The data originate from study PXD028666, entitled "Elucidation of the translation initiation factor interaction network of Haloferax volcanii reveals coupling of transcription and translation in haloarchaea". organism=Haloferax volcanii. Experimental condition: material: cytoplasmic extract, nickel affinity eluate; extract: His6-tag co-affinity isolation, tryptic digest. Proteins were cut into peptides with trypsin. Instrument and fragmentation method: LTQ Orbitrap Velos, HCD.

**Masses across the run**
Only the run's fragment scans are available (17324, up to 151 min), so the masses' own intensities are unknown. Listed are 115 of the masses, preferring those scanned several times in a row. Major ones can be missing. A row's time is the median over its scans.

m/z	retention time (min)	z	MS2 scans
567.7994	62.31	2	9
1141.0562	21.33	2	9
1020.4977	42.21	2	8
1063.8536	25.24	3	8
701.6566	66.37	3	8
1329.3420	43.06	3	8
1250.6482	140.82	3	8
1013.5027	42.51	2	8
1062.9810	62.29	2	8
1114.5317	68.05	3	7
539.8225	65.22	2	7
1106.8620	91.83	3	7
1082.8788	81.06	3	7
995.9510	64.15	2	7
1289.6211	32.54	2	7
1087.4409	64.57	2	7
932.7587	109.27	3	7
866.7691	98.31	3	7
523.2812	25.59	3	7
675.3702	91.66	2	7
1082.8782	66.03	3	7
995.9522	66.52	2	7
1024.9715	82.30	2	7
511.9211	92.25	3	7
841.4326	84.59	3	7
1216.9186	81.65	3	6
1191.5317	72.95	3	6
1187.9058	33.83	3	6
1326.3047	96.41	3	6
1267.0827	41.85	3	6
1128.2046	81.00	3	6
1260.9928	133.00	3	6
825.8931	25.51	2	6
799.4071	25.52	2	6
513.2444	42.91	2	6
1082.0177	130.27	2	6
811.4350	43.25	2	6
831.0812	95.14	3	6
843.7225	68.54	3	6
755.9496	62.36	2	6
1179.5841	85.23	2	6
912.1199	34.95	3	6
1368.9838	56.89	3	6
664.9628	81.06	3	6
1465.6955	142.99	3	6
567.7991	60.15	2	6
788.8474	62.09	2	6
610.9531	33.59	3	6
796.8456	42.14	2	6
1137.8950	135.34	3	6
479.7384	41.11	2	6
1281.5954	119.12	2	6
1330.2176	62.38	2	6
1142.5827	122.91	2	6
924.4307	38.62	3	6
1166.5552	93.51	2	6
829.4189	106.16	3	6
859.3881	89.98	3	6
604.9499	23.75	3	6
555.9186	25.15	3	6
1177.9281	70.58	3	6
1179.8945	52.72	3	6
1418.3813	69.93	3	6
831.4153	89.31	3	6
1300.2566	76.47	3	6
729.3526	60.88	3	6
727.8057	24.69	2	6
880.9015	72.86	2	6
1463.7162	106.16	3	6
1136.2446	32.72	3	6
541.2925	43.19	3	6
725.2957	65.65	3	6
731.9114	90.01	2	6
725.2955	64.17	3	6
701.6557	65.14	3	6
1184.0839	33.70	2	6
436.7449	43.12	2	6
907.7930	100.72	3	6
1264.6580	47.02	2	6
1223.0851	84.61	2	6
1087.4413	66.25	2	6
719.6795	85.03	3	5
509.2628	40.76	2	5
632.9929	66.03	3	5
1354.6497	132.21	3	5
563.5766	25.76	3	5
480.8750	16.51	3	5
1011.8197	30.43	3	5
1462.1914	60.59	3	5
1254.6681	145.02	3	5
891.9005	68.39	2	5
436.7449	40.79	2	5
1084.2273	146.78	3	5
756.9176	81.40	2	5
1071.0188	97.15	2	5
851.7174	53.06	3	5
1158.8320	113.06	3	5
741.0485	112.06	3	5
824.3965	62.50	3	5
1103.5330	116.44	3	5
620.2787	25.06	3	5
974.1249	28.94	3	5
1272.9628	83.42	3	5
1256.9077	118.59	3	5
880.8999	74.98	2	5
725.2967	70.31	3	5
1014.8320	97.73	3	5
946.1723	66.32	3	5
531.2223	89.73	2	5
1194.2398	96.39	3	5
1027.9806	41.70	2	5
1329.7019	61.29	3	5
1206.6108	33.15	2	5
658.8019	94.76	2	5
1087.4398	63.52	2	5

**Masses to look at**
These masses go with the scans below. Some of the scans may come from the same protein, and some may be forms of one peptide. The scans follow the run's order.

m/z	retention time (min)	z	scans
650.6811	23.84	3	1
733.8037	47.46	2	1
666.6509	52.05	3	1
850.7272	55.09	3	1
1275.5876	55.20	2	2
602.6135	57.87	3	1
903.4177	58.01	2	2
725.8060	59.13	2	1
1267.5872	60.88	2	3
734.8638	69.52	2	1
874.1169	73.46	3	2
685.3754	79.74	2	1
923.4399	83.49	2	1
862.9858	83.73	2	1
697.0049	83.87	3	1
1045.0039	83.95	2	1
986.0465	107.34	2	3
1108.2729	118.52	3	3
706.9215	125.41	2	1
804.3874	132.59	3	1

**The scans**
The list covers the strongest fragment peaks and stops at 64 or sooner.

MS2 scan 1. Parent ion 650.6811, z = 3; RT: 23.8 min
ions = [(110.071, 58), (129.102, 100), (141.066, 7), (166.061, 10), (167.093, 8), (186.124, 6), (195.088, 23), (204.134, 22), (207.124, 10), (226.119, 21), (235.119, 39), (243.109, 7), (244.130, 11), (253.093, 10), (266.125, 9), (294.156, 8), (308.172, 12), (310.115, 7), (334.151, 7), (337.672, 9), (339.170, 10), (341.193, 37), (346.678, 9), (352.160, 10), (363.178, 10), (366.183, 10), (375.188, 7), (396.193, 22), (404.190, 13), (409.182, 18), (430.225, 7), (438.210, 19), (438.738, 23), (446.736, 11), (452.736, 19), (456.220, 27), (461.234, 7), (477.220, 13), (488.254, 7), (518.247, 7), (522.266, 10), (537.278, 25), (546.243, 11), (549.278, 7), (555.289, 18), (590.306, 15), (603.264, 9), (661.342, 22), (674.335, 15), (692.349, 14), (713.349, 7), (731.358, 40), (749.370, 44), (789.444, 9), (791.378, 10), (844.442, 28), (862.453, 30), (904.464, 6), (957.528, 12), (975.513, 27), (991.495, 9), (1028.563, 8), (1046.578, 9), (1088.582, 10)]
Possible identities: {"ADKPHQNLAIIGHVDHGK": "very high, 99%"}
Protein: a variant or close relative of Elongation factor 1-alpha (tuf, A0A6C0USX6)
Assigned peaks: 129.102 = y1-H2O | 110.071 = imm(H) | 749.370 = y7 | 731.358 = y7-H2O | 235.119 = int(PH) | 341.193 = y3 | 862.453 = y8 | 844.442 = y8-H2O | 975.513 = precursor++ | 456.220 = y4 | 537.278 = y5-H2O | 195.088 = int(GH) | 396.193 = b7++ | 204.134 = y2 | 661.342 = int(PHQNLA) | 438.210 = y4-H2O | 452.736 = b8++ | 409.182 = int(GHVD) | 555.289 = y5 | 590.306 = int(PHQNL) | 674.335 = y6-H2O | 692.349 = y6 | 477.220 = int(PHQN) | 957.528 = y9-H2O | 308.172 = int(IGH) | 244.130 = int(DK) | 352.160 = int(HVD) | 363.178 = int(PHQ) | 207.124 = int(PH-CO) | 1088.582 = b10 | 339.170 = b6++ | 253.093 = int(DH) | 366.183 = y7-H2O++ | 791.378 = b7 | 337.672 = y6-H2O++ | 1046.578 = y10 | 266.125 = int(HQ) | 346.678 = y6++ | 1028.563 = y10-H2O | 294.156 = int(GHV) | 167.093 = int(GH-CO) | 243.109 = int(QN) | 310.115 = int(DHG) | 549.278 = b5 | 488.254 = b9++ | 375.188 = y7++ | 186.124 = y2-H2O | 904.464 = b8

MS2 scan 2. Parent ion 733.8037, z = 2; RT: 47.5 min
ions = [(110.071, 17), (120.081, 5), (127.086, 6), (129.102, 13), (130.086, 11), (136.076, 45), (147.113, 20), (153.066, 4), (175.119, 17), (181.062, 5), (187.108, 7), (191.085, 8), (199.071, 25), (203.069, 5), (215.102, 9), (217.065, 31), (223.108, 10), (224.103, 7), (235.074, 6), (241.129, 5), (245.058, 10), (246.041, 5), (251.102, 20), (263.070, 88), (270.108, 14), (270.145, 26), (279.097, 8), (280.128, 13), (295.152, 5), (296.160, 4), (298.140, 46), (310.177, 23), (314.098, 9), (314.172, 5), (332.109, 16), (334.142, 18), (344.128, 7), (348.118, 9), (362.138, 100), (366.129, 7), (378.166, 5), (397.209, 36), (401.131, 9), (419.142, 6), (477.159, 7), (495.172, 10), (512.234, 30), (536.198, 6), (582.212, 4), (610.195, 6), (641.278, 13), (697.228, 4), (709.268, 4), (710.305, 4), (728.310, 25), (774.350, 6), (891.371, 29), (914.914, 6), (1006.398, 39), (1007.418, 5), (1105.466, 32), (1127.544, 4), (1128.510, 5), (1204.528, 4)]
Possible identities: {"M(+15.99)DVVDYSEDSYK": "very high, 99%"}
Protein: a variant or close relative of Elongation factor 1-alpha (tuf, A0A6C0USX6)
Assigned peaks: 362.138 = b3 | 263.070 = b2 | 298.140 = b3-CH4SO | 136.076 = imm(Y) | 1006.398 = y8 | 397.209 = y3 | 1105.466 = y9 | 512.234 = y4 | 891.371 = y7 | 199.071 = b2-CH4SO | 728.310 = y6 | 310.177 = y2 | 147.113 = y1 | 251.102 = int(YS) | 334.142 = a3 | 332.109 = int(SED) | 641.278 = y5 | 129.102 = y1-H2O | 130.086 = y1-NH3 | 245.058 = b2-H2O | 223.108 = int(YS-CO) | 495.172 = int(DYSE) | 314.098 = int(SED-H2O) | 215.102 = int(DV) | 348.118 = int(DYS-H2O) | 279.097 = int(DY) | 366.129 = int(DYS) | 187.108 = int(DV-CO) | 344.128 = b3-H2O | 419.142 = int(SEDS) | 235.074 = a2 | 378.166 = int(VDY) | 314.172 = int(DVV) | 710.305 = y6-H2O | 1204.528 = y10

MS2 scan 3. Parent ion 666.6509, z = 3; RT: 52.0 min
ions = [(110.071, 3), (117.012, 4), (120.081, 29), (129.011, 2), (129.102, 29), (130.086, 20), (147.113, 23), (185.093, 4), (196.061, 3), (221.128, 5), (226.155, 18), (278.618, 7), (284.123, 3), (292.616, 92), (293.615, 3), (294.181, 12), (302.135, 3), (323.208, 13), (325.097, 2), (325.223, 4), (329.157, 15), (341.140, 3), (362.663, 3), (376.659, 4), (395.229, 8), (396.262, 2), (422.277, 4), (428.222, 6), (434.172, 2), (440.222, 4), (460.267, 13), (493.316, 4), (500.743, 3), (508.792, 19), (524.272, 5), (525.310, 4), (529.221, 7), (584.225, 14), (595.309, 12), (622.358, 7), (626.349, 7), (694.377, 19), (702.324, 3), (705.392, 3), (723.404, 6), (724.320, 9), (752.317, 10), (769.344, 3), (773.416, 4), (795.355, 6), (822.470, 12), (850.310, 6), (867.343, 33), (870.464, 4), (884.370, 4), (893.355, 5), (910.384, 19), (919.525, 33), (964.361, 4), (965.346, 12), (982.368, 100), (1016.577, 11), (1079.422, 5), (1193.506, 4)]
Possible identities: unknown

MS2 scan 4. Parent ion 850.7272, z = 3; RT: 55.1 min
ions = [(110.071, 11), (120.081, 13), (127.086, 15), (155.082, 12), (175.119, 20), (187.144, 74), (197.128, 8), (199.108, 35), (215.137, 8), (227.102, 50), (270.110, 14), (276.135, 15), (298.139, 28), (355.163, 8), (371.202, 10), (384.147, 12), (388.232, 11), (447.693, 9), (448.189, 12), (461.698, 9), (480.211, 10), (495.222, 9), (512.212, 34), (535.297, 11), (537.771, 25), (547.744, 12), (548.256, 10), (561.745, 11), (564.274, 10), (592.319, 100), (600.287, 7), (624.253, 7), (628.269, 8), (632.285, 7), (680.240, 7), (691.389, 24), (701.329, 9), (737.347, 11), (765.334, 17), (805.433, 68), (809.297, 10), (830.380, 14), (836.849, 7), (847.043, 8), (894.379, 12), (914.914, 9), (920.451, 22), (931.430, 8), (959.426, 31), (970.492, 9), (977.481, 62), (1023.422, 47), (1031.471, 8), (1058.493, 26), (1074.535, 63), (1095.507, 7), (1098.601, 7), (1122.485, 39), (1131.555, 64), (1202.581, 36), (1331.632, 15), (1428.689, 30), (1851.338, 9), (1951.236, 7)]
Possible identities: {"TIEM(+15.99)HHEEVPEAGPGDNVGFNVR": "very high, 99%"}
Protein: a variant or close relative of Elongation factor 1-alpha (tuf, A0A6C0USX6)
Assigned peaks: 592.319 = y5 | 187.144 = a2 | 805.433 = y7 | 1131.555 = y11 | 1074.535 = y10 | 977.481 = y9 | 227.102 = int(PE) | 1023.422 = b8 | 1122.485 = b9 | 1202.581 = y12 | 199.108 = int(PE-CO) | 512.212 = b8++ | 959.426 = b8-CH4SO | 1428.689 = y14 | 298.139 = int(PEA) | 1058.493 = b9-CH4SO | 537.771 = y10++ | 691.389 = y6 | 920.451 = y8 | 175.119 = y1 | 765.334 = b6 | 127.086 = int(GP-CO) | 1331.632 = y13 | 270.110 = int(PGD) | 830.380 = b7-CH4SO | 120.081 = imm(F) | 155.082 = int(GP) | 894.379 = b7 | 561.745 = b9++ | 110.071 = imm(H) | 535.297 = y4 | 388.232 = y3 | 371.202 = y3-NH3 | 564.274 = b5-CH4SO | 495.222 = int(HEEV) | 447.693 = b7++ | 628.269 = b5 | 355.163 = int(PEAG) | 215.137 = b2 | 197.128 = b2-H2O

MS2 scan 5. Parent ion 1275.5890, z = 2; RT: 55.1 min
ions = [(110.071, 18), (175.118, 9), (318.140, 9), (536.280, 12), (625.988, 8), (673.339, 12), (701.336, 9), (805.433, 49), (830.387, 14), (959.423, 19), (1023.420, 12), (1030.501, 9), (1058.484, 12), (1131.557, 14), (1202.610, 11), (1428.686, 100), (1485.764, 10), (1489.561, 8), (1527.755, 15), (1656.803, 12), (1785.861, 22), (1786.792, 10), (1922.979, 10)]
Same neutral mass as scan 4, at another charge and at about the same time. The peaks in common include scan 4's b8, y1, y7, y11 and y14.
Possible identities: {"TIEM(+15.99)HHEEVPEAGPGDNVGFNVR": "high, 90%"}
Protein: a variant or close relative of Elongation factor 1-alpha (tuf, A0A6C0USX6)
Assigned peaks: 1428.686 = y14 | 805.433 = y7 | 1785.861 = y17 | 959.423 = b8-CH4SO | 110.071 = imm(H) | 1527.755 = y15 | 1131.557 = y11 | 1656.803 = y16 | 1023.420 = b8 | 1202.610 = y12 | 175.118 = y1 | 701.336 = b6-CH4SO

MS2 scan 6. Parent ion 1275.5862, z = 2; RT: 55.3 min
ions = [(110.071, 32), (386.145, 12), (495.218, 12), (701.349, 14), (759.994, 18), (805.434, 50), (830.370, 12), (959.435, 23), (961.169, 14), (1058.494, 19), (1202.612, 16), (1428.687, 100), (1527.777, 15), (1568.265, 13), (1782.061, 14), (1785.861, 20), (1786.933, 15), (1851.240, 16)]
Same precursor as scan 5 and at about the same time. The peaks in common include scan 5's y7, y12, y14, y15 and y17.
Possible identities: {"TIEM(+15.99)HHEEVPEAGPGDNVGFNVR": "low, 60%"}
Protein: a variant or close relative of Elongation factor 1-alpha (tuf, A0A6C0USX6), if the peptide is right
Assigned peaks: 1428.687 = y14 | 805.434 = y7 | 110.071 = imm(H) | 959.435 = b8-CH4SO | 1785.861 = y17 | 1202.612 = y12 | 1527.777 = y15 | 701.349 = b6-CH4SO

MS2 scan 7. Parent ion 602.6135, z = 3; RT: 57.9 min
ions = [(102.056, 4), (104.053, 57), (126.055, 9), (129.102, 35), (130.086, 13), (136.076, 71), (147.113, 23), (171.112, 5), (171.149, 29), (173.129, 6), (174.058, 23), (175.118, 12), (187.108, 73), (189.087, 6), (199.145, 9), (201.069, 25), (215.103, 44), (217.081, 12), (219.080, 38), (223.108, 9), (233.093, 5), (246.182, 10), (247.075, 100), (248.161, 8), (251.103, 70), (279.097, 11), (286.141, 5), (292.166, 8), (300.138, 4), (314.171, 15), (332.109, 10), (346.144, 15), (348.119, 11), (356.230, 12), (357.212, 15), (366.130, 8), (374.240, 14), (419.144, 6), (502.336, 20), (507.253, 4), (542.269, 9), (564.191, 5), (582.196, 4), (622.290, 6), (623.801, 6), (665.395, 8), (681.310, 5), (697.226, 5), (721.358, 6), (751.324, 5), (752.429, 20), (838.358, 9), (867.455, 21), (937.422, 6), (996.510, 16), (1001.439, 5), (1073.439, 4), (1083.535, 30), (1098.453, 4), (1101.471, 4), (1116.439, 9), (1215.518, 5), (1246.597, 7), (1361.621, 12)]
Possible identities: {"MDVVDYSEDSYKQVK": "very high, 99%"}
Protein: a variant or close relative of Elongation factor 1-alpha (tuf, A0A6C0USX6)
Assigned peaks: 247.075 = b2 | 187.108 = int(DV-CO) | 136.076 = imm(Y) | 251.103 = int(YS) | 104.053 = imm(M) | 215.103 = int(DV) | 219.080 = a2 | 129.102 = y1-H2O | 1083.535 = y9 | 171.149 = int(VV-CO) | 147.113 = y1 | 867.455 = y7 | 502.336 = y4 | 752.429 = y6 | 357.212 = y3-NH3 | 346.144 = b3 | 314.171 = int(DVV) | 374.240 = y3 | 130.086 = y1-NH3 | 1361.621 = y11 | 356.230 = y3-H2O | 217.081 = int(SE) | 279.097 = int(DY) | 348.119 = int(DYS-H2O) | 246.182 = y2 | 332.109 = int(SED) | 223.108 = int(YS-CO) | 542.269 = y9++ | 199.145 = int(VV) | 366.130 = int(DYS) | 665.395 = y5 | 292.166 = int(YK) | 1246.597 = y10 | 623.801 = y10++ | 189.087 = int(SE-CO) | 419.144 = int(SEDS) | 681.310 = y11++ | 233.093 = int(YS-H2O) | 507.253 = int(SYKQ) | 102.056 = imm(E)

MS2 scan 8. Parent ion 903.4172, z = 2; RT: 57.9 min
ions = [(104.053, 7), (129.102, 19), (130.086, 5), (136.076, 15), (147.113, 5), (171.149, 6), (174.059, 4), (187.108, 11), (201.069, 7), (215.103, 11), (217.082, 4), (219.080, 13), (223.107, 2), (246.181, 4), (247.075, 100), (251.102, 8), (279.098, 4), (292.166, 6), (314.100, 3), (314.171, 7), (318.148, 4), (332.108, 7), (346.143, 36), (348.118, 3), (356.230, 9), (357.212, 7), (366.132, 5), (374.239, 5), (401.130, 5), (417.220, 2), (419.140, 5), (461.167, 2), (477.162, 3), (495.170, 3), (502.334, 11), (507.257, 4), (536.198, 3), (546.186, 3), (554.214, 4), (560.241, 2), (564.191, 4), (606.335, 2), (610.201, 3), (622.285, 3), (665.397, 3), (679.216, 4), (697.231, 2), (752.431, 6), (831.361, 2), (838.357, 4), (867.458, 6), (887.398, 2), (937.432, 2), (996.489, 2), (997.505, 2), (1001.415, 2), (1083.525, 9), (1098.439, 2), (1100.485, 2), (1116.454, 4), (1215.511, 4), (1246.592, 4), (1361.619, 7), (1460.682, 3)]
Same neutral mass as scan 7, at another charge and at about the same time. Recurring here: scan 7's y3, y4, y5, y6, y7, y9, y10 and y11.
Possible identities: {"MDVVDYSEDSYKQVK": "very high, 99%"}
Protein: a variant or close relative of Elongation factor 1-alpha (tuf, A0A6C0USX6)
Assigned peaks: 247.075 = b2 | 346.143 = b3 | 129.102 = y1-H2O | 136.076 = imm(Y) | 219.080 = a2 | 187.108 = int(DV-CO) | 215.103 = int(DV) | 502.334 = y4 | 1083.525 = y9 | 356.230 = y3-H2O | 251.102 = int(YS) | 314.171 = int(DVV) | 332.108 = int(SED) | 357.212 = y3-NH3 | 104.053 = imm(M) | 1361.619 = y11 | 752.431 = y6 | 867.458 = y7 | 292.166 = int(YK) | 366.132 = int(DYS) | 374.239 = y3 | 130.086 = y1-NH3 | 419.140 = int(SEDS) | 147.113 = y1 | 1246.592 = y10 | 318.148 = a3 | 246.181 = y2 | 507.257 = int(SYKQ) | 279.098 = int(DY) | 217.082 = int(SE) | 665.397 = y5 | 1460.682 = y12 | 314.100 = int(SED-H2O) | 495.170 = int(DYSE) | 348.118 = int(DYS-H2O) | 560.241 = b5 | 223.107 = int(YS-CO) | 996.489 = y8

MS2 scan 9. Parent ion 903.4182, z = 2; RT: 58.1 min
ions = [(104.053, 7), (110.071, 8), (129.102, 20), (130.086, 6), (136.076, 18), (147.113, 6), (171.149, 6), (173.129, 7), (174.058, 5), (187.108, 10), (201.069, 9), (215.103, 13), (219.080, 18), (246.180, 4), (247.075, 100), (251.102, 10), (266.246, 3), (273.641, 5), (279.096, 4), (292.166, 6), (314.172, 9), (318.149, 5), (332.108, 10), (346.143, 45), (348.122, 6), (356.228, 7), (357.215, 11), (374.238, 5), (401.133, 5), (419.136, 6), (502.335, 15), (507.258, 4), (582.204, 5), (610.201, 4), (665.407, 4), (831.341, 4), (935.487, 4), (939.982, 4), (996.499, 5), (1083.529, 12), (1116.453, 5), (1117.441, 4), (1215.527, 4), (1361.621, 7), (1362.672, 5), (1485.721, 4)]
Same precursor as scan 8 and at about the same time. Shared peaks include scan 8's b3, y1, y2, y3, y4, y8, y9 and y11.
Possible identities: {"MDVVDYSEDSYKQVK": "very high, 99%"}
Protein: a variant or close relative of Elongation factor 1-alpha (tuf, A0A6C0USX6)
Assigned peaks: 247.075 = b2 | 346.143 = b3 | 129.102 = y1-H2O | 136.076 = imm(Y) | 219.080 = a2 | 502.335 = y4 | 215.103 = int(DV) | 1083.529 = y9 | 357.215 = y3-NH3 | 251.102 = int(YS) | 187.108 = int(DV-CO) | 332.108 = int(SED) | 314.172 = int(DVV) | 1361.621 = y11 | 104.053 = imm(M) | 356.228 = y3-H2O | 147.113 = y1 | 130.086 = y1-NH3 | 292.166 = int(YK) | 318.149 = a3 | 374.238 = y3 | 996.499 = y8 | 507.258 = int(SYKQ) | 246.180 = y2 | 279.096 = int(DY)

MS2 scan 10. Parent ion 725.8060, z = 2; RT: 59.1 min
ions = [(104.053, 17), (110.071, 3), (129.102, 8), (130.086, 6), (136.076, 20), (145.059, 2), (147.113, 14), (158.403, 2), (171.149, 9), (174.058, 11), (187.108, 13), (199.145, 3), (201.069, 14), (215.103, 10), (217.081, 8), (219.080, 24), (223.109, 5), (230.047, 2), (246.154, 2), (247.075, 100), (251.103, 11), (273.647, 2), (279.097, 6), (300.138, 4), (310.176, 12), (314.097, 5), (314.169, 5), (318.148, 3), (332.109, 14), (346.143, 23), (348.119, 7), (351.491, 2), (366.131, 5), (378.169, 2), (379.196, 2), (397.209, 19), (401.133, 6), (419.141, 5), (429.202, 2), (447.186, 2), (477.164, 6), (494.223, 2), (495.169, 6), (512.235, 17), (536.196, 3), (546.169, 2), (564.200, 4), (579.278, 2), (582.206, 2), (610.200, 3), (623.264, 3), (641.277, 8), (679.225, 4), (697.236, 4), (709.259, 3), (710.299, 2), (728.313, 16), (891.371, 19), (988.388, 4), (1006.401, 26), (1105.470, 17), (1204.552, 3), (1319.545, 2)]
Compared with scan 2, this peptide measures about 16.00 Da lighter. Shared peaks include that scan's y2, y3, y4, y5, y6, y7, y8 and y9. Shifted by that mass: that scan's b2 to 247.075, b3 to 346.143.
Possible identities: {"MDVVDYSEDSYK": "very high, 99%"}
Protein: a variant or close relative of Elongation factor 1-alpha (tuf, A0A6C0USX6)
Assigned peaks: 247.075 = b2 | 1006.401 = y8 | 219.080 = a2 | 346.143 = b3 | 136.076 = imm(Y) | 397.209 = y3 | 891.371 = y7 | 104.053 = imm(M) | 512.235 = y4 | 1105.470 = y9 | 728.313 = y6 | 147.113 = y1 | 332.109 = int(SED) | 187.108 = int(DV-CO) | 310.176 = y2 | 251.103 = int(YS) | 215.103 = int(DV) | 171.149 = int(VV-CO) | 217.081 = int(SE) | 129.102 = y1-H2O | 641.277 = y5 | 348.119 = int(DYS-H2O) | 279.097 = int(DY) | 495.169 = int(DYSE) | 130.086 = y1-NH3 | 314.169 = int(DVV) | 419.141 = int(SEDS) | 366.131 = int(DYS) | 314.097 = int(SED-H2O) | 223.109 = int(YS-CO) | 988.388 = y8-H2O | 318.148 = a3 | 623.264 = y5-H2O | 199.145 = int(VV) | 378.169 = int(VDY) | 379.196 = y3-H2O | 710.299 = y6-H2O | 429.202 = int(DVVD) | 494.223 = y4-H2O

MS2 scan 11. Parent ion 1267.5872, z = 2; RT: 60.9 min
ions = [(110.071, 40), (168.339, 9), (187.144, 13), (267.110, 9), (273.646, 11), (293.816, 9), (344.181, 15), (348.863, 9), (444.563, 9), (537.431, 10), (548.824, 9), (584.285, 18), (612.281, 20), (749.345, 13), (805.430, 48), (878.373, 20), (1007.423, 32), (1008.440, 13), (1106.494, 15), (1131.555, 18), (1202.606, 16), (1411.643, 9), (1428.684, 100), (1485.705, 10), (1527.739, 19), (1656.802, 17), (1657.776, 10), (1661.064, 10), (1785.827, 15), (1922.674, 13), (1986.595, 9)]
Against scan 4, the neutral mass is about 16.00 Da lighter. Shared peaks include scan 4's y7, y11, y12 and y14. Moved by the same mass: that scan's b5 to 612.281, b6 to 749.345, b7 to 878.373, b8 to 1007.423, b9 to 1106.494.
Possible identities: {"TIEMHHEEVPEAGPGDNVGFNVR": "high, 90%"}
Protein: a variant or close relative of Elongation factor 1-alpha (tuf, A0A6C0USX6)
Assigned peaks: 1428.684 = y14 | 805.430 = y7 | 110.071 = imm(H) | 1007.423 = b8 | 612.281 = b5 | 878.373 = b7 | 1527.739 = y15 | 584.285 = a5 | 1131.555 = y11 | 1656.802 = y16 | 1202.606 = y12 | 344.181 = b3 | 1106.494 = b9 | 1785.827 = y17 | 187.144 = a2 | 749.345 = b6 | 1411.643 = y14-NH3 | 267.110 = int(HE)

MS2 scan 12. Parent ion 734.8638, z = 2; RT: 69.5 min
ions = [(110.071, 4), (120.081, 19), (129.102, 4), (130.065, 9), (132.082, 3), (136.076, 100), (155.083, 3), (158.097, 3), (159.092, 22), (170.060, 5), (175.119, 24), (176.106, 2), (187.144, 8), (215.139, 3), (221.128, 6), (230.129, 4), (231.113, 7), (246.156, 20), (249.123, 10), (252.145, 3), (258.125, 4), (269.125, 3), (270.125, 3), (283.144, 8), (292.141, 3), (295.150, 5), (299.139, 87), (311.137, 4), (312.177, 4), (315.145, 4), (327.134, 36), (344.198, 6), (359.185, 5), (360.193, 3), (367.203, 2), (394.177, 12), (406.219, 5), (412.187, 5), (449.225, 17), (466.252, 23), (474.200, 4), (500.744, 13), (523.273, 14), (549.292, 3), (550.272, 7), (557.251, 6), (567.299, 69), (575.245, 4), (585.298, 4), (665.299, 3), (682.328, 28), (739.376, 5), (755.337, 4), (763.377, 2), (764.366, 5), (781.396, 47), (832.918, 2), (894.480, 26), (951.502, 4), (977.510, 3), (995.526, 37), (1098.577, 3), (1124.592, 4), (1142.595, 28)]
Possible identities: {"YYFTIVDTPGHR": "very high, 99%"}
Protein: a variant or close relative of Elongation factor 1-alpha (tuf, A0A6C0USX6)
Assigned peaks: 136.076 = imm(Y) | 299.139 = a2 | 567.299 = y5 | 781.396 = y7 | 995.526 = y9 | 327.134 = b2 | 682.328 = y6 | 1142.595 = y10 | 894.480 = y8 | 175.119 = y1 | 466.252 = y4 | 120.081 = imm(F) | 449.225 = y4-NH3 | 394.177 = int(YFT-H2O) | 249.123 = int(FT) | 187.144 = int(TI-CO) | 283.144 = int(YF-CO) | 231.113 = int(FT-H2O) | 550.272 = y5-NH3 | 221.128 = int(FT-CO) | 295.150 = y2-NH3 | 412.187 = int(YFT) | 764.366 = y7-NH3 | 474.200 = b3 | 312.177 = y2 | 110.071 = imm(H) | 575.245 = b4 | 311.137 = int(YF) | 1124.592 = y10-H2O | 549.292 = y5-H2O | 977.510 = y9-H2O | 155.083 = int(PG) | 665.299 = y6-NH3 | 215.139 = int(TI) | 292.141 = int(PGH) | 763.377 = y7-H2O

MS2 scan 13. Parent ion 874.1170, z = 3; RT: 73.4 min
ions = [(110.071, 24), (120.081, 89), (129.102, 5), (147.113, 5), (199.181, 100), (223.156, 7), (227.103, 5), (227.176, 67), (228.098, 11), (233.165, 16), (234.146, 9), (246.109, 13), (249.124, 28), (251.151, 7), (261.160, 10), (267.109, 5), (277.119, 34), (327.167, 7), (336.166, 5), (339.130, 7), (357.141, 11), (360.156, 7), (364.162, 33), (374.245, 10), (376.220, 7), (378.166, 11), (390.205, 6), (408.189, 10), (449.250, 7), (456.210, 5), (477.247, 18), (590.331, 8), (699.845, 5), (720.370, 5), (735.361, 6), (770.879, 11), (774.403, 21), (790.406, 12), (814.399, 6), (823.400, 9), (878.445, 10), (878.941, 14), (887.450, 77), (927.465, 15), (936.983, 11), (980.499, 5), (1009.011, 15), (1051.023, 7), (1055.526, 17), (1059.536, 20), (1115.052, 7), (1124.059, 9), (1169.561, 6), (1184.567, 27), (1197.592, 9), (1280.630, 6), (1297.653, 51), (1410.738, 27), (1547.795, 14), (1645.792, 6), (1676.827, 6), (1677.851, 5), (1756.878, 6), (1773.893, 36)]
Possible identities: {"LLFETGSVPEHIIEQHREEAASK": "very high, 99%"}
Protein: a variant or close relative of Elongation factor 1-alpha (tuf, A0A6C0USX6)
Assigned peaks: 199.181 = a2 | 120.081 = imm(F) | 887.450 = y15++ | 227.176 = b2 | 1297.653 = y11 | 1773.893 = y15 | 277.119 = int(FE) | 364.162 = int(PEH) | 249.124 = int(FE-CO) | 1410.738 = y12 | 1184.567 = y10 | 110.071 = imm(H) | 774.403 = y13++ | 1059.536 = y19++ | 477.247 = int(PEHI) | 1055.526 = y9 | 233.165 = int(LF-CO) | 927.465 = y8 | 1009.011 = y18++ | 1547.795 = y13 | 878.941 = y15-NH3++ | 246.109 = int(TGS) | 790.406 = y7 | 936.983 = y16++ | 378.166 = int(FET) | 228.098 = int(TGS-H2O) | 878.445 = y15-H2O++ | 374.245 = b3 | 261.160 = int(LF) | 234.146 = y2 | 1197.592 = y21++ | 1124.059 = y20++ | 590.331 = int(PEHII) | 223.156 = int(HI-CO) | 1051.023 = y19-NH3++ | 360.156 = int(FET-H2O) | 1115.052 = y20-H2O++ | 251.151 = int(HI) | 376.220 = y4 | 1676.827 = y14 | 1280.630 = y11-NH3 | 390.205 = int(LFE) | 1756.878 = y15-NH3 | 227.103 = int(PE) | 267.109 = int(EH) | 147.113 = y1 | 980.499 = y17++ | 129.102 = y1-H2O

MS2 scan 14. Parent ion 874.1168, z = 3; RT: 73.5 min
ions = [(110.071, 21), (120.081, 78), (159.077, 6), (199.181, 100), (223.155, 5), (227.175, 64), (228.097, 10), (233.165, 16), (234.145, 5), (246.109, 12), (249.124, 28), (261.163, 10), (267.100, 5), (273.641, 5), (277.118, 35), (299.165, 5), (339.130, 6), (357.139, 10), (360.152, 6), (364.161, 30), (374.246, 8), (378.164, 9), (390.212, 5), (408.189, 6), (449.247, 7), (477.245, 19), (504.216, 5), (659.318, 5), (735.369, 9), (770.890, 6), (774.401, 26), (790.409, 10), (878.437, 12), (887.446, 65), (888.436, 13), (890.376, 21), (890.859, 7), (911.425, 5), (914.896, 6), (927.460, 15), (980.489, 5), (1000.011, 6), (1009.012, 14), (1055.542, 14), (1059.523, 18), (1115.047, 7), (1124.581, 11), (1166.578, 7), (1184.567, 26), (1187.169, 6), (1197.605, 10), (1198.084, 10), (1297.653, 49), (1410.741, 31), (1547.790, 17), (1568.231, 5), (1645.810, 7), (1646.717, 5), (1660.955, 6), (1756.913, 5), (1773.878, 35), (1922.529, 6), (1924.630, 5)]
The same precursor as scan 13 and at about the same time. The peaks in common include that scan's y13, y13++, y15, y15++, y17++, y18++, y19++ and y21++.
Possible identities: {"LLFETGSVPEHIIEQHREEAASK": "very high, 99%"}
Protein: a variant or close relative of Elongation factor 1-alpha (tuf, A0A6C0USX6)
Assigned peaks: 199.181 = a2 | 120.081 = imm(F) | 887.446 = y15++ | 227.175 = b2 | 1297.653 = y11 | 277.118 = int(FE) | 1773.878 = y15 | 1410.741 = y12 | 364.161 = int(PEH) | 249.124 = int(FE-CO) | 774.401 = y13++ | 1184.567 = y10 | 110.071 = imm(H) | 477.245 = int(PEHI) | 1059.523 = y19++ | 1547.790 = y13 | 233.165 = int(LF-CO) | 927.460 = y8 | 1055.542 = y9 | 1009.012 = y18++ | 246.109 = int(TGS) | 878.437 = y15-H2O++ | 228.097 = int(TGS-H2O) | 790.409 = y7 | 261.163 = int(LF) | 1197.605 = y21++ | 378.164 = int(FET) | 374.246 = b3 | 1166.578 = y10-H2O | 1115.047 = y20-H2O++ | 1000.011 = y18-H2O++ | 159.077 = int(TG) | 234.145 = y2 | 980.489 = y17++

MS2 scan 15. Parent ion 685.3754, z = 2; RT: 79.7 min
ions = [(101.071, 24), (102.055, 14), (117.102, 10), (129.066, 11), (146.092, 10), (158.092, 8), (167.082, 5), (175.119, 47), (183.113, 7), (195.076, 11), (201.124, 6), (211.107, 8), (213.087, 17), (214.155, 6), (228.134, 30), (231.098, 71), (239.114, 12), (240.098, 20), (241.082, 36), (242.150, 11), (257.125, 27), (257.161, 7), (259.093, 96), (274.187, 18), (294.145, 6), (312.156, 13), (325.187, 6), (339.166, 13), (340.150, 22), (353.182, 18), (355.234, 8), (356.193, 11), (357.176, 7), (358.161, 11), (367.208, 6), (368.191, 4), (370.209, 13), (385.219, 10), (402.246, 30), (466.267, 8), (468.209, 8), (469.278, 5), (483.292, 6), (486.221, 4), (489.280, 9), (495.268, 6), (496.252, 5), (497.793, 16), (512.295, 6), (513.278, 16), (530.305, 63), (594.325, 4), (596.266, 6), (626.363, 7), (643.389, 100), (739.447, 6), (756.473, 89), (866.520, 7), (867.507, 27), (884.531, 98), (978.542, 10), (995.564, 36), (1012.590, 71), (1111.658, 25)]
Possible identities: {"EEVQQLLQQVR": "very high, 99%"}
Protein: a variant or close relative of Elongation factor 1-alpha (tuf, A0A6C0USX6)
Assigned peaks: 643.389 = y5 | 884.531 = y7 | 259.093 = b2 | 756.473 = y6 | 1012.590 = y8 | 231.098 = a2 | 530.305 = y4 | 175.119 = y1 | 241.082 = b2-H2O | 995.564 = y8-NH3 | 228.134 = int(VQ) | 402.246 = y3 | 257.125 = int(QQ) | 867.507 = y7-NH3 | 1111.658 = y9 | 101.071 = imm(Q) | 340.150 = b3-H2O | 274.187 = y2 | 513.278 = y4-NH3 | 102.055 = a1 | 339.166 = int(EVQ-H2O) | 370.209 = int(QQL) | 358.161 = b3 | 356.193 = int(VQQ) | 242.150 = int(QL) | 385.219 = y3-NH3 | 158.092 = y1-NH3 | 468.209 = b4-H2O | 355.234 = int(QLL) | 626.363 = y5-NH3 | 257.161 = y2-NH3 | 357.176 = int(EVQ) | 214.155 = int(QL-CO) | 596.266 = b5-H2O | 483.292 = int(QQLL) | 739.447 = y6-NH3 | 512.295 = y4-H2O | 469.278 = int(VQQL) | 486.221 = b4

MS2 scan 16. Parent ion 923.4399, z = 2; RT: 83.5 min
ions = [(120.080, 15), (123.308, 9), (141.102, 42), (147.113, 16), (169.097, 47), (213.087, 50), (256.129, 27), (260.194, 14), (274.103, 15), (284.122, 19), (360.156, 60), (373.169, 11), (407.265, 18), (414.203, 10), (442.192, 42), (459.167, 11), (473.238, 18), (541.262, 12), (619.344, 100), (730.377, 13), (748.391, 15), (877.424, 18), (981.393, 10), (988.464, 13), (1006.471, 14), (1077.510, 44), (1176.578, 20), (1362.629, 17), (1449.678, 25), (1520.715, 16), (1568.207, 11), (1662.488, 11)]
Possible identities: {"LDPASGEVAEEEPDFIK": "very high, 99%"}
Protein: a variant or close relative of Elongation factor 1-alpha (tuf, A0A6C0USX6)
Assigned peaks: 619.344 = y5 | 360.156 = int(PDF) | 213.087 = int(DP) | 169.097 = int(PA) | 1077.510 = y9 | 141.102 = int(PA-CO) | 442.192 = int(PASGE) | 256.129 = int(PAS) | 1449.678 = y13 | 1176.578 = y10 | 284.122 = int(DPA) | 407.265 = y3 | 473.238 = int(PDFI) | 877.424 = y7 | 1362.629 = y12 | 147.113 = y1 | 1520.715 = y14 | 274.103 = int(SGE) | 120.080 = imm(F) | 748.391 = y6 | 1006.471 = y8 | 260.194 = y2 | 988.464 = y8-H2O | 730.377 = y6-H2O | 541.262 = b6 | 373.169 = int(SGEV)

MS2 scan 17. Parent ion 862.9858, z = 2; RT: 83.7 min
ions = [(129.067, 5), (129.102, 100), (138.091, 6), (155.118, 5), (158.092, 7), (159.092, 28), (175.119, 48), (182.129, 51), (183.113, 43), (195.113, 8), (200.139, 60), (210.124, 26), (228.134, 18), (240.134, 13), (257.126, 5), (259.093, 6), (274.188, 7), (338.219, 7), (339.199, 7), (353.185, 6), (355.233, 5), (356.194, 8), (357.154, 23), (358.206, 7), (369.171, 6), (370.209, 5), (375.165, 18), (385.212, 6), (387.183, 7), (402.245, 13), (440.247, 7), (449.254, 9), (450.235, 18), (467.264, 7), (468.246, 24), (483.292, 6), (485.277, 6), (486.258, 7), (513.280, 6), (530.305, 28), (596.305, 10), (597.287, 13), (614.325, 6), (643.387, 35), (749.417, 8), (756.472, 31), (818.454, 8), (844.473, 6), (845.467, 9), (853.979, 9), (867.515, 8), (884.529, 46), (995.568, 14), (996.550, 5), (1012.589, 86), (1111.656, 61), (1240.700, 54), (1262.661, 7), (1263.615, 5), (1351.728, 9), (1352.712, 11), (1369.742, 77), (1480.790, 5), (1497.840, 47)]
Against scan 15, the neutral mass is about 355.22 Da heavier. Shared peaks include scan 15's y2, y3, y4, y5, y6, y7, y8 and y9.
Possible identities: {"QVKEEVQQLLQQVR": "very high, 99%"}
Protein: a variant or close relative of Elongation factor 1-alpha (tuf, A0A6C0USX6)
Assigned peaks: 1012.589 = y8 | 1369.742 = y11 | 1111.656 = y9 | 200.139 = a2 | 1240.700 = y10 | 175.119 = y1 | 1497.840 = y12 | 884.529 = y7 | 643.387 = y5 | 756.472 = y6 | 530.305 = y4 | 210.124 = b2-H2O | 468.246 = b4-NH3 | 228.134 = b2 | 995.568 = y8-NH3 | 597.287 = b5-NH3 | 402.245 = y3 | 1352.712 = y11-NH3 | 596.305 = b5-H2O | 1351.728 = y11-H2O | 853.979 = precursor-H2O++ | 356.194 = int(VQQ) | 749.417 = y12++ | 339.199 = b3-NH3 | 467.264 = b4-H2O | 486.258 = int(VKEE) | 158.092 = y1-NH3 | 274.188 = y2 | 338.219 = b3-H2O | 259.093 = int(EE) | 485.277 = b4 | 513.280 = y4-NH3 | 483.292 = int(QQLL) | 257.126 = int(QQ) | 370.209 = int(QQL) | 355.233 = int(QLL)

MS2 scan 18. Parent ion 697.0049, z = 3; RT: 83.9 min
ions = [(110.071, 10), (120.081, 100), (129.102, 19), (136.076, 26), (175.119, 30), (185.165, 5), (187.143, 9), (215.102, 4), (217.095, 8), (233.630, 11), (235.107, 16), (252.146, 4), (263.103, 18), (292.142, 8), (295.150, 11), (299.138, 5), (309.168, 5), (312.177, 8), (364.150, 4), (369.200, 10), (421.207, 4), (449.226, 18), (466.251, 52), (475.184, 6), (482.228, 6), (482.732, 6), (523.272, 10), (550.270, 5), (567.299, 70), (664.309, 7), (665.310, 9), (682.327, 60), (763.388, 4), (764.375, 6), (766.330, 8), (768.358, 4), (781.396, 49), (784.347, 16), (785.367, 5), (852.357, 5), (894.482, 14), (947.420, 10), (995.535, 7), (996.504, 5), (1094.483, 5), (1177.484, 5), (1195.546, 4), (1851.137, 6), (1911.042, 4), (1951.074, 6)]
Against scan 12, this peptide measures about 620.28 Da heavier. The peaks in common include scan 12's y1, y2, y4, y5, y6, y7, y8 and y9. Moved by the same mass: scan 12's b2 to 947.420 (b7 here), b3 to 1094.483 (b8 here).
Possible identities: {"FDTEKYYFTIVDTPGHR": "very high, 99%"}
Protein: a variant or close relative of Elongation factor 1-alpha (tuf, A0A6C0USX6)
Assigned peaks: 120.081 = imm(F) | 567.299 = y5 | 682.327 = y6 | 466.251 = y4 | 781.396 = y7 | 175.119 = y1 | 136.076 = imm(Y) | 263.103 = b2 | 449.226 = y4-NH3 | 235.107 = a2 | 784.347 = b6 | 894.482 = y8 | 295.150 = y2-NH3 | 233.630 = y4++ | 369.200 = y3 | 110.071 = imm(H) | 947.420 = b7 | 292.142 = int(PGH) | 312.177 = y2 | 664.309 = y6-H2O | 995.535 = y9 | 475.184 = b4-H2O | 764.375 = y7-NH3 | 550.270 = y5-NH3 | 1094.483 = b8 | 364.150 = b3 | 421.207 = int(EKY) | 763.388 = y7-H2O | 215.102 = int(VD)

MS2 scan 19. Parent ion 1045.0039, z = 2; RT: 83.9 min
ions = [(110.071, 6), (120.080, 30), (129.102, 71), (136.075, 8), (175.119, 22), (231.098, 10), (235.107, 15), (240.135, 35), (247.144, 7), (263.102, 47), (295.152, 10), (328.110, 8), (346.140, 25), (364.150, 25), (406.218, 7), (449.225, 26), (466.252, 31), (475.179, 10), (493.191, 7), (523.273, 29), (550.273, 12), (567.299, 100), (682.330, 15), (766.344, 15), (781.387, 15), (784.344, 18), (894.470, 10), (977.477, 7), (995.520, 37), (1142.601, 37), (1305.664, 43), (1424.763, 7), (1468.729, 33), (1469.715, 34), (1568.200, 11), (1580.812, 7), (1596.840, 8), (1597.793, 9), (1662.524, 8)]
Same neutral mass as scan 18, at another charge and at about the same time. Recurring here: scan 18's b6, y1, y4, y5, y6, y7, y8 and y9.
Possible identities: {"FDTEKYYFTIVDTPGHR": "very high, 99%"}
Protein: a variant or close relative of Elongation factor 1-alpha (tuf, A0A6C0USX6)
Assigned peaks: 567.299 = y5 | 263.102 = b2 | 1305.664 = y11 | 1142.601 = y10 | 995.520 = y9 | 1468.729 = y12 | 466.252 = y4 | 120.080 = imm(F) | 449.225 = y4-NH3 | 364.150 = b3 | 346.140 = b3-H2O | 175.119 = y1 | 784.344 = b6 | 781.387 = y7 | 235.107 = a2 | 682.330 = y6 | 766.344 = b6-H2O | 550.273 = y5-NH3 | 894.470 = y8 | 231.098 = int(TE) | 295.152 = y2-NH3 | 475.179 = b4-H2O | 136.075 = imm(Y) | 1596.840 = y13 | 493.191 = b4 | 110.071 = imm(H)

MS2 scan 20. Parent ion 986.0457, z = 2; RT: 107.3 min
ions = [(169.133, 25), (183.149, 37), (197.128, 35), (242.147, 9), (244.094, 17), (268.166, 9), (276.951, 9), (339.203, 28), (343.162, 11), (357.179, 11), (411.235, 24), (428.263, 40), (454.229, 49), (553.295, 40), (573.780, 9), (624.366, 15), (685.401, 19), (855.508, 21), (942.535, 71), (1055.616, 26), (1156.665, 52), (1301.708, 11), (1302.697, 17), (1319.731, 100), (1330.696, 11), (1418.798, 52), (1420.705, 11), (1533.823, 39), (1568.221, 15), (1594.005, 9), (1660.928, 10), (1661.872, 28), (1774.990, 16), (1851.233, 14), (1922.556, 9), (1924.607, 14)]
Possible identities: {"VPIQDVYTISGIGTVPVGR": "very high, 99%"}
Protein: a variant or close relative of Elongation factor 1-alpha (tuf, A0A6C0USX6)
Assigned peaks: 1319.731 = y13 | 942.535 = y10 | 1156.665 = y12 | 1418.798 = y14 | 454.229 = int(PIQD) | 553.295 = b5 | 428.263 = y4 | 1533.823 = y15 | 197.128 = b2 | 1661.872 = y16 | 339.203 = int(PIQ) | 1055.616 = y11 | 169.133 = a2 | 411.235 = y4-NH3 | 855.508 = y9 | 685.401 = y7 | 1302.697 = y13-NH3 | 244.094 = int(QD) | 1774.990 = y17 | 1301.708 = y13-H2O | 357.179 = int(IQD) | 343.162 = int(QDV)

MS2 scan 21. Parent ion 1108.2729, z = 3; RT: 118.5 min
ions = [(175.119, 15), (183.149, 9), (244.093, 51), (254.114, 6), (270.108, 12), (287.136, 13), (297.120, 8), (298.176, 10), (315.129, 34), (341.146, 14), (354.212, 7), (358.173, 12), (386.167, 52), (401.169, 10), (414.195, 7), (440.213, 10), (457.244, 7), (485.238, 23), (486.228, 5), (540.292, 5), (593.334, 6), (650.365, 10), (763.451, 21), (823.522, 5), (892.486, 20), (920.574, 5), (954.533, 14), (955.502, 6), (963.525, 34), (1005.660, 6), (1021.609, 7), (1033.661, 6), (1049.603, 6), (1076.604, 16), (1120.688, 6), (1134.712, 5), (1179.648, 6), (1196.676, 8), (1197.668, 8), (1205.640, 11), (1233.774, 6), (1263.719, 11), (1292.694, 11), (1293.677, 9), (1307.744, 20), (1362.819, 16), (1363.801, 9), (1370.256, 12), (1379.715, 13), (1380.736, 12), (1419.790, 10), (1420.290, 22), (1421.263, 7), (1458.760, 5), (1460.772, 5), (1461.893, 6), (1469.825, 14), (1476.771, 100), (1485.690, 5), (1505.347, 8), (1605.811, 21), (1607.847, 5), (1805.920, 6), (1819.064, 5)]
Possible identities: {"AGDAAVVTLRPQKPLSIEPSSEIAELGSFAIR": "very high, 99%"}
Protein: a variant or close relative of Elongation factor 1-alpha (tuf, A0A6C0USX6)
Assigned peaks: 1476.771 = y14 | 386.167 = b5 | 244.093 = b3 | 963.525 = y9 | 315.129 = b4 | 485.238 = b6 | 1420.290 = y26++ iso1 | 1605.811 = y15 | 763.451 = y7 | 892.486 = y8 | 1307.744 = b13 | 1076.604 = y10 | 175.119 = y1 | 954.533 = b10 | 1379.715 = y13 | 287.136 = a4 | 358.173 = a5 | 1370.256 = y25++ | 1292.694 = y12 | 650.365 = y6 | 1419.790 = y26++ | 298.176 = int(PLS) | 401.169 = int(EPSS) | 297.120 = b4-H2O | 457.244 = a6 | 354.212 = int(PQK) | 1805.920 = y17 | 1179.648 = b12 | 593.334 = y5 | 1458.760 = y14-H2O

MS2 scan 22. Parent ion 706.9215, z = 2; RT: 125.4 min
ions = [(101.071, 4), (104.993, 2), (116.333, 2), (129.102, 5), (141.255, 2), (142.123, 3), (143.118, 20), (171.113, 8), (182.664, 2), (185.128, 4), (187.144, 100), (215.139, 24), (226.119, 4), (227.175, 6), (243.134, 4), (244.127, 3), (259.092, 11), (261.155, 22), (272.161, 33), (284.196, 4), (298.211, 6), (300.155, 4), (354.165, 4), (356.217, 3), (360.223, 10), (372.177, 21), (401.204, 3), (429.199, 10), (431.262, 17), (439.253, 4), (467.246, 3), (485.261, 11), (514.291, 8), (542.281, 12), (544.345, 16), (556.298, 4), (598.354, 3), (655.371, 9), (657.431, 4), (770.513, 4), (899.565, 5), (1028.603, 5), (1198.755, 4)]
Possible identities: {"TLGIEELIIAVNK": "very high, 99%"}
Protein: a variant or close relative of Elongation factor 1-alpha (tuf, A0A6C0USX6)
Assigned peaks: 187.144 = a2 | 272.161 = b3 | 215.139 = b2 | 261.155 = y2 | 372.177 = int(IEE) | 143.118 = int(LG-CO) | 431.262 = y4 | 544.345 = y5 | 259.092 = int(EE) | 485.261 = int(IEEL) | 360.223 = y3 | 429.199 = int(GIEE) | 171.113 = int(LG) | 514.291 = b5 | 227.175 = int(LI) | 298.211 = int(IIA) | 1028.603 = y9 | 129.102 = y1-H2O | 899.565 = y8 | 354.165 = int(IEE-H2O) | 770.513 = y7 | 185.128 = int(IA) | 300.155 = int(GIE) | 243.134 = int(IE) | 284.196 = int(LGI) | 657.431 = y6 | 244.127 = y2-NH3 | 356.217 = int(ELI)

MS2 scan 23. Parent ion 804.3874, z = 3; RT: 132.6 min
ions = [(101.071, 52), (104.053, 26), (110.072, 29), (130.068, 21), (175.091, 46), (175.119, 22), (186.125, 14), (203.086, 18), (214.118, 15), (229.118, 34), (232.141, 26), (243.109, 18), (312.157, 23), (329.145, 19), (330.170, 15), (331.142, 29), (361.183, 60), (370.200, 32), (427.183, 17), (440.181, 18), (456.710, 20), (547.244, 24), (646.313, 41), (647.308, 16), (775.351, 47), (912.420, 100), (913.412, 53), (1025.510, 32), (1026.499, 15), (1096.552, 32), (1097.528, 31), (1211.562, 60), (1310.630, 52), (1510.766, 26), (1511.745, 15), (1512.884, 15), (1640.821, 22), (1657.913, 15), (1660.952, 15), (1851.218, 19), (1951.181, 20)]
Possible identities: {"MAQNVDLESLVDAIHEVADEGR": "very high, 99%"}
Protein: GNAT family N-acetyltransferase (G3A49_17365, A0A8T5BYV3)
Assigned peaks: 912.420 = y8 | 1211.562 = y11 | 361.183 = y3 | 101.071 = imm(Q) | 1310.630 = y12 | 775.351 = y7 | 175.091 = a2 | 646.313 = y6 | 229.118 = int(DL) | 1096.552 = y10 | 1025.510 = y9 | 110.072 = imm(H) | 331.142 = b3 | 232.141 = y2 | 104.053 = imm(M) | 1510.766 = y14 | 547.244 = y5 | 175.119 = y1 | 456.710 = y8++ | 329.145 = int(NVD) | 203.086 = b2 | 243.109 = int(QN) | 427.183 = b4-H2O | 647.308 = y12-NH3++ | 214.118 = int(NV) | 186.125 = int(NV-CO)

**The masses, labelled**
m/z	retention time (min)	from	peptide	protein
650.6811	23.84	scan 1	ADKPHQNLAIIGHVDHGK	a variant or close relative of tuf
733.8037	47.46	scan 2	M(+15.99)DVVDYSEDSYK	a variant or close relative of tuf
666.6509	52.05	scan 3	not assigned	-
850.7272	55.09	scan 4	TIEM(+15.99)HHEEVPEAGPGDNVGFNVR	a variant or close relative of tuf
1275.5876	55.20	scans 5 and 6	TIEM(+15.99)HHEEVPEAGPGDNVGFNVR	a variant or close relative of tuf
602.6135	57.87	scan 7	MDVVDYSEDSYKQVK	a variant or close relative of tuf
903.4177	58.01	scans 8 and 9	MDVVDYSEDSYKQVK	a variant or close relative of tuf
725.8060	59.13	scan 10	MDVVDYSEDSYK	a variant or close relative of tuf
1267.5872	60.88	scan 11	TIEMHHEEVPEAGPGDNVGFNVR	a variant or close relative of tuf
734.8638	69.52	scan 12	YYFTIVDTPGHR	a variant or close relative of tuf
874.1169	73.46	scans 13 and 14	LLFETGSVPEHIIEQHREEAASK	a variant or close relative of tuf
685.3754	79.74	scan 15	EEVQQLLQQVR	a variant or close relative of tuf
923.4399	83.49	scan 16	LDPASGEVAEEEPDFIK	a variant or close relative of tuf
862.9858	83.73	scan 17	QVKEEVQQLLQQVR	a variant or close relative of tuf
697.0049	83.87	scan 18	FDTEKYYFTIVDTPGHR	a variant or close relative of tuf
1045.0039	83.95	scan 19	FDTEKYYFTIVDTPGHR	a variant or close relative of tuf
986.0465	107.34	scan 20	VPIQDVYTISGIGTVPVGR	a variant or close relative of tuf
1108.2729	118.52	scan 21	AGDAAVVTLRPQKPLSIEPSSEIAELGSFAIR	a variant or close relative of tuf
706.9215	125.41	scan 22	TLGIEELIIAVNK	a variant or close relative of tuf
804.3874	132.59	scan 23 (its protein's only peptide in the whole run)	MAQNVDLESLVDAIHEVADEGR	GNAT family N-acetyltransferase (A0A8T5BYV3) (rests on one peptide)

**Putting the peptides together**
- Scans 1, 2, 4, 5, 7, 8, 9, 10, 11, 12, 13, 14, 15, 16, 17, 18, 19, 20, 21 and 22: 13 peptides of Elongation factor 1-alpha (tuf, A0A6C0USX6) or of its close relatives. Scan 6 may belong here too.